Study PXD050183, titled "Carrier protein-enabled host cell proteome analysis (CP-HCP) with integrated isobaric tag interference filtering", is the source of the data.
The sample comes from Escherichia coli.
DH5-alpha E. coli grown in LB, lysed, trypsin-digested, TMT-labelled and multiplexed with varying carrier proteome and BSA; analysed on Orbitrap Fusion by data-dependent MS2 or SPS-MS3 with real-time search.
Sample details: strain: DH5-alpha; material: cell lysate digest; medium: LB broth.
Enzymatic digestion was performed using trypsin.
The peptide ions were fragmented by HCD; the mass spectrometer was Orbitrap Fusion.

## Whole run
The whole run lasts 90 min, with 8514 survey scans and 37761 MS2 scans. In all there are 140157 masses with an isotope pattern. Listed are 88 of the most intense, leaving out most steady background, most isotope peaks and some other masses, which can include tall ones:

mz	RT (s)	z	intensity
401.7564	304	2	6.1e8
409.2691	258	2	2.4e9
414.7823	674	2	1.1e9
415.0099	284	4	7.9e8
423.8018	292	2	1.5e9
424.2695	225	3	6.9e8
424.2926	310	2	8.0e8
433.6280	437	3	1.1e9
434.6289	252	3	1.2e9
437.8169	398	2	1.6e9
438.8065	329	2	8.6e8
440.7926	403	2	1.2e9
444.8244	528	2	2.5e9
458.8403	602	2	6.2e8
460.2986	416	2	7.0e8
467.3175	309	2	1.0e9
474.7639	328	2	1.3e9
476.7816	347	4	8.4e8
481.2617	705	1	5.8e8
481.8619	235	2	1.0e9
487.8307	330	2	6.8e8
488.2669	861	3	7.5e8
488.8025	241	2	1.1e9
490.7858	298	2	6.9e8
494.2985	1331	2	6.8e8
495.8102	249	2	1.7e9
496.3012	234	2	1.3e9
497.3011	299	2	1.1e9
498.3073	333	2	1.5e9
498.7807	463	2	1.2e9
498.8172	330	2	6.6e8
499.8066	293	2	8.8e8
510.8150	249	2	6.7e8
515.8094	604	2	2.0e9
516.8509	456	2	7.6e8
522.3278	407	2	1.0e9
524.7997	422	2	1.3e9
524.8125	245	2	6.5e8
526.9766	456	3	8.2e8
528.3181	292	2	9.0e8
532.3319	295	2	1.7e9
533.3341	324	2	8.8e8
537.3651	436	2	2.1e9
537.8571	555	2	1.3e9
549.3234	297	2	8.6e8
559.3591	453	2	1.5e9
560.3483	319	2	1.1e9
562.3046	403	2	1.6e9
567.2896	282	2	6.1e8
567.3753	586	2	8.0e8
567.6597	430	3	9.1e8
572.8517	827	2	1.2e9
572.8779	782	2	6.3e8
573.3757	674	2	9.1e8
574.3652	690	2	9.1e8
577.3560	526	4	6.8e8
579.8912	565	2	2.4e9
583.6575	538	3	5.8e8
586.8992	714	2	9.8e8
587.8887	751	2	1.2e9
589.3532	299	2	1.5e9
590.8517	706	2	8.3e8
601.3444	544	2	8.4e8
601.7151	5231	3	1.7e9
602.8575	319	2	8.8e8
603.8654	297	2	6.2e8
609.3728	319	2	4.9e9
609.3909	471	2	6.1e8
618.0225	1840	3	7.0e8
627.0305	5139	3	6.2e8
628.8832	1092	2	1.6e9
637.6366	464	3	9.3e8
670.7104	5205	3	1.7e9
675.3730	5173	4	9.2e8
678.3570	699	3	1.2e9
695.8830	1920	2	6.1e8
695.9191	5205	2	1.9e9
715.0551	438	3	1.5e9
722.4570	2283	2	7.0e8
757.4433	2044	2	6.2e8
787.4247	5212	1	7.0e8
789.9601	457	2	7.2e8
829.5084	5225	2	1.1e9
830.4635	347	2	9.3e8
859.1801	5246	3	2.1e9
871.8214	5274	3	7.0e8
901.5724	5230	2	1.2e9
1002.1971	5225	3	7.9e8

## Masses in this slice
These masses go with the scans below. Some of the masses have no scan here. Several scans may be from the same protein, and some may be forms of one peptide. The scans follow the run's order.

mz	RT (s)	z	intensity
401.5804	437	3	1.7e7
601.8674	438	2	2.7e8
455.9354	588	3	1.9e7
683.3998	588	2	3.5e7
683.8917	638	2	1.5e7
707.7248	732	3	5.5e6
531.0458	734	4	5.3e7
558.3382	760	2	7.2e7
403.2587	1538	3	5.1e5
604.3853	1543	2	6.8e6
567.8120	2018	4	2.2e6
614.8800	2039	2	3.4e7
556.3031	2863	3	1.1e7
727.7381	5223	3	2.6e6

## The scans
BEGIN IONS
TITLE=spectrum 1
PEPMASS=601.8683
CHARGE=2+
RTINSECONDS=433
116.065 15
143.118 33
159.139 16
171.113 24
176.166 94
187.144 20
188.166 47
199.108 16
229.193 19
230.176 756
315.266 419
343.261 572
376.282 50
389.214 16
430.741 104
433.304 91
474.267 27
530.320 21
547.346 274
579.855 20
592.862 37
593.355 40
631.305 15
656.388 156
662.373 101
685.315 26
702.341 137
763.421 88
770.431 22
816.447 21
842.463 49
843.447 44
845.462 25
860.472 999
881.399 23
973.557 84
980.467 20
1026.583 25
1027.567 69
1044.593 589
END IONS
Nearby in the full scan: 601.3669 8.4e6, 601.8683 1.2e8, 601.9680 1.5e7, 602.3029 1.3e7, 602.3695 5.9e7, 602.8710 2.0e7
Marked peaks: 376.282 [y_1] | 433.304 [y_2] | 547.346 [y_3] | 662.373 [y_4] | 763.421 [y_5] | 860.472 [y_6] | 430.741 [y_6 2+] | 343.261 [b_1] | 656.388 [b_4] | 770.431 [b_5] | 530.320 [y_3-NH3] | 842.463 [y_6-H2O] | 843.447 [y_6-NH3] | 315.266 [a_1] | 592.862 [precursor-H2O 2+] | 593.355 [precursor-NH3 2+] | 171.113 [PT-CO internal] | 199.108 [PT internal]
Suggested sequence: (+229.16)-LPTDNGK(+229.16) (99%)
Protein: Protein/nucleic acid deglycase 1 (hchA, P31658)

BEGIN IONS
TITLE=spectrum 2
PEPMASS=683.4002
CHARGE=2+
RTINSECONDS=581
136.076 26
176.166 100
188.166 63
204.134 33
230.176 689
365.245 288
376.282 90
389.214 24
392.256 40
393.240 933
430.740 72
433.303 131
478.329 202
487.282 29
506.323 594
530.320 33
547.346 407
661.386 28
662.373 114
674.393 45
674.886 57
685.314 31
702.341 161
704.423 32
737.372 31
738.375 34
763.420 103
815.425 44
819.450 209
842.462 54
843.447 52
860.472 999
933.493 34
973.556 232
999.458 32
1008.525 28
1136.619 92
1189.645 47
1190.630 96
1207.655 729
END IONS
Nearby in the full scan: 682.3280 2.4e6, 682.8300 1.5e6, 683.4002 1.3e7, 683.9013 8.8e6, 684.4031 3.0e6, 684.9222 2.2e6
Relative to scan 1, this peptide measures about 163.06 Da heavier. Shared peaks include scan 1's y_1, y_2, y_3, y_4, y_5, y_6 and y_6 2+. Shifted by that mass: scan 1's b_1 to 506.323 (b_2 here), b_4 to 819.450 (b_5 here), b_5 to 933.493 (b_6 here).
Marked peaks: 376.282 [y_1] | 433.303 [y_2] | 547.346 [y_3] | 662.373 [y_4] | 763.420 [y_5] | 860.472 [y_6] | 430.740 [y_6 2+] | 973.556 [y_7] | 487.282 [y_7 2+] | 393.240 [b_1] | 506.323 [b_2] | 704.423 [b_4] | 819.450 [b_5] | 933.493 [b_6] | 530.320 [y_3-NH3] | 842.462 [y_6-H2O] | 843.447 [y_6-NH3] | 365.245 [a_1] | 478.329 [a_2] | 674.393 [precursor-H2O 2+] | 674.886 [precursor-NH3 2+] | 136.076 [imm(Y)]
Suggested sequence: (+229.16)-YLPTDNGK(+229.16) (99%)
Protein: Protein/nucleic acid deglycase 1 (hchA, P31658)

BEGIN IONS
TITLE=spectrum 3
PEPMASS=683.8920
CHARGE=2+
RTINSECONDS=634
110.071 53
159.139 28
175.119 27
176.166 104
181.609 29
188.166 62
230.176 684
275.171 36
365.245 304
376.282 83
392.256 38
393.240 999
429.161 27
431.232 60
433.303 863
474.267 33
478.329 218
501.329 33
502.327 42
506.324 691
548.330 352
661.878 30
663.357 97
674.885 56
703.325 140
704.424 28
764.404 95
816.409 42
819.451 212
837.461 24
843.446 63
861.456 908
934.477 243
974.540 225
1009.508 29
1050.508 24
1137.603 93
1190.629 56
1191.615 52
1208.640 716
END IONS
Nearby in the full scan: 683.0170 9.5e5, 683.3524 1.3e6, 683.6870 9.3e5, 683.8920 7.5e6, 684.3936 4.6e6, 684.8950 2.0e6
Compared with scan 2, this peptide measures about 0.98 Da heavier. The peaks in common include that scan's b_1, b_2, b_4, b_5, y_1 and y_2. Moved by the same mass: that scan's b_6 to 934.477, y_3 to 548.330, y_4 to 663.357, y_5 to 764.404, y_6 to 861.456.
Marked peaks: 376.282 [y_1] | 433.303 [y_2] | 548.330 [y_3] | 663.357 [y_4] | 764.404 [y_5] | 861.456 [y_6] | 431.232 [y_6 2+] | 974.540 [y_7] | 393.240 [b_1] | 506.324 [b_2] | 704.424 [b_4] | 819.451 [b_5] | 934.477 [b_6] | 843.446 [y_6-H2O] | 365.245 [a_1] | 478.329 [a_2] | 674.885 [precursor-H2O 2+]
Suggested sequence: (+229.16)-YLPTDN(+0.98)GK(+229.16) (99%)
Protein: Protein/nucleic acid deglycase 1 (hchA, P31658)

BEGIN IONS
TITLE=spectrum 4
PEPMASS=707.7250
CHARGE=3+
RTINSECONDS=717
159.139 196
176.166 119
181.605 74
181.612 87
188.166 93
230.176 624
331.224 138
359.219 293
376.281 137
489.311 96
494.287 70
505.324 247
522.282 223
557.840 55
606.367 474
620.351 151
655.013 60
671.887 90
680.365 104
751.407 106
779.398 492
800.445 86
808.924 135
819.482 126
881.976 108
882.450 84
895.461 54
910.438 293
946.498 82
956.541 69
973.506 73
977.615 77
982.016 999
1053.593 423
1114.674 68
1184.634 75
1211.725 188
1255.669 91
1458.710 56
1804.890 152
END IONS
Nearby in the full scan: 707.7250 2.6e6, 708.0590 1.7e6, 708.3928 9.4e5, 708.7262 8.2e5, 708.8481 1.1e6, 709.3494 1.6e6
Marked peaks: 376.281 [y_1] | 505.324 [y_2] | 620.351 [y_3] | 977.615 [y_4] | 489.311 [y_4 2+] | 1114.674 [y_5] | 557.840 [y_5 2+] | 1211.725 [y_6] | 606.367 [y_6 2+] | 671.887 [y_7 2+] | 800.445 [y_9 2+] | 881.976 [y_10 2+] | 359.219 [b_1] | 522.282 [b_2] | 779.398 [b_4] | 910.438 [b_5] | 751.407 [b_8 2+] | 808.924 [b_9 2+] | 331.224 [a_1] | 494.287 [a_2] | 680.365 [a_3] | 882.450 [a_5]
Suggested sequence: (+229.16)-EYWAMPHK(+229.16)DEK(+229.16) (99%)
Protein: Protein/nucleic acid deglycase 1 (hchA, P31658)

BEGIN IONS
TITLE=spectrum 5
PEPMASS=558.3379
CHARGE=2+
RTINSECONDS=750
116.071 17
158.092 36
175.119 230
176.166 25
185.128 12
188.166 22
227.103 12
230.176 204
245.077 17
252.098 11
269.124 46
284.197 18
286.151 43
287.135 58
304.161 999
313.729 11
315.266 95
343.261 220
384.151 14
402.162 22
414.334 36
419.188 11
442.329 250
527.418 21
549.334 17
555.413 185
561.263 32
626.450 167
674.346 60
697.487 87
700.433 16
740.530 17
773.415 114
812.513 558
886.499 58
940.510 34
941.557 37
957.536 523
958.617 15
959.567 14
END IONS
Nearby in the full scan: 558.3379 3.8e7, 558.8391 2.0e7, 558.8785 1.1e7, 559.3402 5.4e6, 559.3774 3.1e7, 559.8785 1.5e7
Marked peaks: 175.119 [y_1] | 304.161 [y_2] | 419.188 [y_3] | 561.263 [y_5] | 674.346 [y_6] | 773.415 [y_7] | 343.261 [b_1] | 442.329 [b_2] | 555.413 [b_3] | 626.450 [b_4] | 697.487 [b_5] | 812.513 [b_6] | 941.557 [b_7] | 158.092 [y_1-NH3] | 286.151 [y_2-H2O] | 287.135 [y_2-NH3] | 402.162 [y_3-NH3] | 315.266 [a_1] | 414.334 [a_2] | 527.418 [a_3] | 549.334 [precursor-H2O 2+] | 185.128 [IA internal] | 245.077 [DE internal] | 284.197 [VIA internal]
Suggested sequence: (+229.16)-LVIAADER (99%)
Protein: Protein/nucleic acid deglycase 1 (hchA, P31658)

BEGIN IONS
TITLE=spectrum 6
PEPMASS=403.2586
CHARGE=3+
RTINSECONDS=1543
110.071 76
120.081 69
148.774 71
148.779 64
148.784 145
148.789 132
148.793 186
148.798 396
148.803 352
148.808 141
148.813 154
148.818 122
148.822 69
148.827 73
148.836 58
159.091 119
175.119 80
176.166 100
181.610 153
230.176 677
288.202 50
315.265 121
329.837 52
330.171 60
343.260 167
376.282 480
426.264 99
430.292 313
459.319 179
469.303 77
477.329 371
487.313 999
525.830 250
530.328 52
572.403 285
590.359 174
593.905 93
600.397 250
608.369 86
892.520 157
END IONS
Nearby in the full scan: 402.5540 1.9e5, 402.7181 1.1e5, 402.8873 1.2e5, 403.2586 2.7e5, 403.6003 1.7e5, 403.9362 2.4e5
Marked peaks: 376.282 [y_1] | 477.329 [y_2] | 608.369 [y_3] | 343.260 [b_1] | 430.292 [b_2] | 487.313 [b_3] | 600.397 [b_4] | 590.359 [y_3-H2O] | 469.303 [b_3-H2O] | 315.265 [a_1] | 459.319 [a_3] | 572.403 [a_4]
Suggested sequence: (+229.16)-ISGLMTK(+229.16) (99%)
Protein: Protein/nucleic acid deglycase 1 (hchA, P31658)

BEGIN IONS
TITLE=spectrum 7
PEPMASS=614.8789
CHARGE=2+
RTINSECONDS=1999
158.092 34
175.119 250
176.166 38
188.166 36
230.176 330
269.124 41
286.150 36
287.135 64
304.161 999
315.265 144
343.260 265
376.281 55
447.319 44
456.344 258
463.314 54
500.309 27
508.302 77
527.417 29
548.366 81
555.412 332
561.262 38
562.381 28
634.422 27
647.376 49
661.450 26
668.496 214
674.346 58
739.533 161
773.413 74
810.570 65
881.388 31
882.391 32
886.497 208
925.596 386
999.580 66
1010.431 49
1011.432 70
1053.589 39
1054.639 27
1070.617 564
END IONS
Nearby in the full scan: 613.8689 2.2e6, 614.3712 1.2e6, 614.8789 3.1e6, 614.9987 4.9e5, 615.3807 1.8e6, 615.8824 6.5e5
Against scan 5, the neutral mass is about 113.08 Da heavier. Shared peaks include that scan's b_1, y_1, y_2, y_5, y_6 and y_7. Shifted by that mass: scan 5's b_2 to 555.412 (b_3 here), b_3 to 668.496 (b_4 here), b_4 to 739.533 (b_5 here), b_5 to 810.570 (b_6 here), b_6 to 925.596 (b_7 here).
Marked peaks: 175.119 [y_1] | 304.161 [y_2] | 561.262 [y_5] | 674.346 [y_6] | 773.413 [y_7] | 886.497 [y_8] | 343.260 [b_1] | 456.344 [b_2] | 555.412 [b_3] | 668.496 [b_4] | 739.533 [b_5] | 810.570 [b_6] | 925.596 [b_7] | 1054.639 [b_8] | 158.092 [y_1-NH3] | 286.150 [y_2-H2O] | 287.135 [y_2-NH3] | 315.265 [a_1] | 527.417 [a_3]
Suggested sequence: (+229.16)-ILVIAADER (99%)
Protein: Protein/nucleic acid deglycase 1 (hchA, P31658)

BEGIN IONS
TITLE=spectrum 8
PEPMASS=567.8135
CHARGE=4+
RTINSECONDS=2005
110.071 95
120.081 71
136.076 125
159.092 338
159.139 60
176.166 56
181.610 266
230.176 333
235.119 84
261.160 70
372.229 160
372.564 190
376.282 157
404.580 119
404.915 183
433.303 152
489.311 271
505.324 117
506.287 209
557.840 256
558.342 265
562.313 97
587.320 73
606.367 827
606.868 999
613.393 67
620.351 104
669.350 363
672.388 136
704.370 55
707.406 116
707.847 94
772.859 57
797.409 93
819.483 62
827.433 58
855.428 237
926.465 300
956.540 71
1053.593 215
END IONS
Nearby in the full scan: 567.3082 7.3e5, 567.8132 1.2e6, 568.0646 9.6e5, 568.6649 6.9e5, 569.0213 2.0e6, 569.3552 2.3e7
Against scan 4, this peptide measures about 147.07 Da heavier. The peaks in common include that scan's y_1, y_2, y_3, y_4 2+, y_5 2+ and y_6 2+. Moved by the same mass: that scan's b_1 to 506.287 (b_2 here), b_2 to 669.350 (b_3 here), b_4 to 926.465 (b_5 here).
Marked peaks: 376.282 [y_1] | 505.324 [y_2] | 620.351 [y_3] | 489.311 [y_4 2+] | 557.840 [y_5 2+] | 372.229 [y_5 3+] | 606.367 [y_6 2+] | 404.580 [y_6 3+] | 707.406 [y_8 2+] | 506.287 [b_2] | 669.350 [b_3] | 855.428 [b_4] | 926.465 [b_5] | 827.433 [a_4] | 110.071 [imm(H)] | 120.081 [imm(F)] | 136.076 [imm(Y)] | 159.092 [imm(W)] | 372.564 [y_5 3+ M+1] | 558.342 [y_5 2+ M+1] | 606.868 [y_6 2+ M+1]
Suggested sequence: (+229.16)-FEYWAMPHK(+229.16)DEK(+229.16) (99%)
Protein: Protein/nucleic acid deglycase 1 (hchA, P31658)

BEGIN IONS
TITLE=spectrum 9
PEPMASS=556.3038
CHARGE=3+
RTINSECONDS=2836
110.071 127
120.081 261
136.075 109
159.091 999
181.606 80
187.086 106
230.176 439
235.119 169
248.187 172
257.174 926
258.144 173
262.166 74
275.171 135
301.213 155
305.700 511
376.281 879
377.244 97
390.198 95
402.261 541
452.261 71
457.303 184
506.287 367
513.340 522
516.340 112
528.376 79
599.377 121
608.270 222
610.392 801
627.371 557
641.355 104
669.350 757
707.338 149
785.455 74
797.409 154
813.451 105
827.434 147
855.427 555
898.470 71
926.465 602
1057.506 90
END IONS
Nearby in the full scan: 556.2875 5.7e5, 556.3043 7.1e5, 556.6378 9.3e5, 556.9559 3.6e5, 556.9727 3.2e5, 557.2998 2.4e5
Compared with scan 8, this peptide measures about 601.34 Da lighter. The peaks in common include that scan's b_2, b_3, b_4, b_5 and y_1. Shifted by that mass, divided by the ion's charge: scan 8's y_5 2+ to 257.174 (y_2 2+ here), y_6 2+ to 305.700 (y_3 2+ here).
Marked peaks: 376.281 [y_1] | 513.340 [y_2] | 257.174 [y_2 2+] | 610.392 [y_3] | 305.700 [y_3 2+] | 377.244 [b_1] | 506.287 [b_2] | 669.350 [b_3] | 855.427 [b_4] | 926.465 [b_5] | 1057.506 [b_6] | 641.355 [a_3] | 827.434 [a_4] | 898.470 [a_5] | 110.071 [imm(H)] | 120.081 [imm(F)] | 136.075 [imm(Y)] | 159.091 [imm(W)]
Suggested sequence: (+229.16)-FEYWAMPHK(+229.16) (99%)
Protein: Protein/nucleic acid deglycase 1 (hchA, P31658)

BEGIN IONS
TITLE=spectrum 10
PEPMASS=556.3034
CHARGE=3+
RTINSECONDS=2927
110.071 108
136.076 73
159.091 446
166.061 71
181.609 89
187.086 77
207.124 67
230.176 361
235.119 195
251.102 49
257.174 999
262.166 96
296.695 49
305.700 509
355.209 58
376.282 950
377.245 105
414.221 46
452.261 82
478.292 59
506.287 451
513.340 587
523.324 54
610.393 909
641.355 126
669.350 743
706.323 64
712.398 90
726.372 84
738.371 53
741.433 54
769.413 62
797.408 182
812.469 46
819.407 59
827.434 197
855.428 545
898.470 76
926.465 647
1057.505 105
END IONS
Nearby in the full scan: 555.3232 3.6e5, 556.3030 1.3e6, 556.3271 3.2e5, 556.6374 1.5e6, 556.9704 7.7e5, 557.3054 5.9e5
The same precursor as scan 9, but 2 min later. The peaks in common include that scan's b_4, b_5, b_6, y_1, y_2, y_2 2+, y_3 and y_3 2+.
Marked peaks: 376.282 [y_1] | 513.340 [y_2] | 257.174 [y_2 2+] | 610.393 [y_3] | 305.700 [y_3 2+] | 741.433 [y_4] | 812.469 [y_5] | 377.245 [b_1] | 506.287 [b_2] | 669.350 [b_3] | 855.428 [b_4] | 926.465 [b_5] | 1057.505 [b_6] | 478.292 [a_2] | 641.355 [a_3] | 827.434 [a_4] | 898.470 [a_5] | 207.124 [PH-CO internal] | 235.119 [PH internal] | 110.071 [imm(H)] | 136.076 [imm(Y)] | 159.091 [imm(W)]
Suggested sequence: (+229.16)-FEYWAMPHK(+229.16) (99%)
Protein: Protein/nucleic acid deglycase 1 (hchA, P31658)

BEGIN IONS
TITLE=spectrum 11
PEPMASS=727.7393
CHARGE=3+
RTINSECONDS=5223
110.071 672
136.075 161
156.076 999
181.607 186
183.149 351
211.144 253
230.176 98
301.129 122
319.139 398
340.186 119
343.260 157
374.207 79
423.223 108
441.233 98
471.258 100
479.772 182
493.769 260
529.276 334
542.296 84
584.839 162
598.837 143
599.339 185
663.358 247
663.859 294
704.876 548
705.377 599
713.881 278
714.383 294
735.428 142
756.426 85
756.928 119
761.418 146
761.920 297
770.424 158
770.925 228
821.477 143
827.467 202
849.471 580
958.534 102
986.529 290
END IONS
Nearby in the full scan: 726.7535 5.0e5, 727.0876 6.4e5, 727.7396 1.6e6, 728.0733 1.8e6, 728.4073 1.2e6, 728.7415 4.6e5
Marked peaks: 156.076 [y_1] | 319.139 [y_2] | 529.276 [y_4] | 343.260 [b_1] | 735.428 [b_5] | 849.471 [b_6] | 986.529 [b_7] | 493.769 [b_7 2+] | 542.296 [b_8 2+] | 598.837 [b_9 2+] | 663.358 [b_10 2+] | 713.881 [b_11 2+] | 770.424 [b_12 2+] | 301.129 [y_2-H2O] | 704.876 [b_11-H2O 2+] | 705.377 [b_11-NH3 2+] | 761.418 [b_12-H2O 2+] | 761.920 [b_12-NH3 2+] | 821.477 [a_6] | 958.534 [a_7] | 183.149 [PI-CO internal] | 211.144 [PI internal] | 340.186 [PIE internal] | 374.207 [PLY internal] | 441.233 [PIET internal] | 110.071 [imm(H)] | 136.075 [imm(Y)] | 599.339 [b_9 2+ M+1] | 663.859 [b_10 2+ M+1] | 714.383 [b_11 2+ M+1] | 770.925 [b_12 2+ M+1]
Suggested sequence: (+229.16)-LFSTGNHPIETLLPLYH (99%)
Protein: Protein/nucleic acid deglycase 1 (hchA, P31658)

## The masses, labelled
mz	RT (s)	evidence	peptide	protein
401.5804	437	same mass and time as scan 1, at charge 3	(+229.16)-LPTDNGK(+229.16)	hchA
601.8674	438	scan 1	(+229.16)-LPTDNGK(+229.16)	hchA
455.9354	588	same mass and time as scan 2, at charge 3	(+229.16)-YLPTDNGK(+229.16)	hchA
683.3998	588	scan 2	(+229.16)-YLPTDNGK(+229.16)	hchA
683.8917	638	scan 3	(+229.16)-YLPTDN(+0.98)GK(+229.16)	hchA
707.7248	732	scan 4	(+229.16)-EYWAMPHK(+229.16)DEK(+229.16)	hchA
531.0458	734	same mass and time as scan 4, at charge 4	(+229.16)-EYWAMPHK(+229.16)DEK(+229.16)	hchA
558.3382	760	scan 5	(+229.16)-LVIAADER	hchA
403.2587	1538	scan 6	(+229.16)-ISGLMTK(+229.16)	hchA
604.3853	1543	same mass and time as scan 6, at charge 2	(+229.16)-ISGLMTK(+229.16)	hchA
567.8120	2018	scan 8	(+229.16)-FEYWAMPHK(+229.16)DEK(+229.16)	hchA
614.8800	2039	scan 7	(+229.16)-ILVIAADER	hchA
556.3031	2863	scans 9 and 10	(+229.16)-FEYWAMPHK(+229.16)	hchA
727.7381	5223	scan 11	(+229.16)-LFSTGNHPIETLLPLYH	hchA

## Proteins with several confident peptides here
- Scans 1, 2, 3, 4, 5, 6, 7, 8, 9, 10 and 11: 9 peptides of Protein/nucleic acid deglycase 1 (hchA, P31658). These scans cover residues 51-84 and 97-115 of its 283 residues.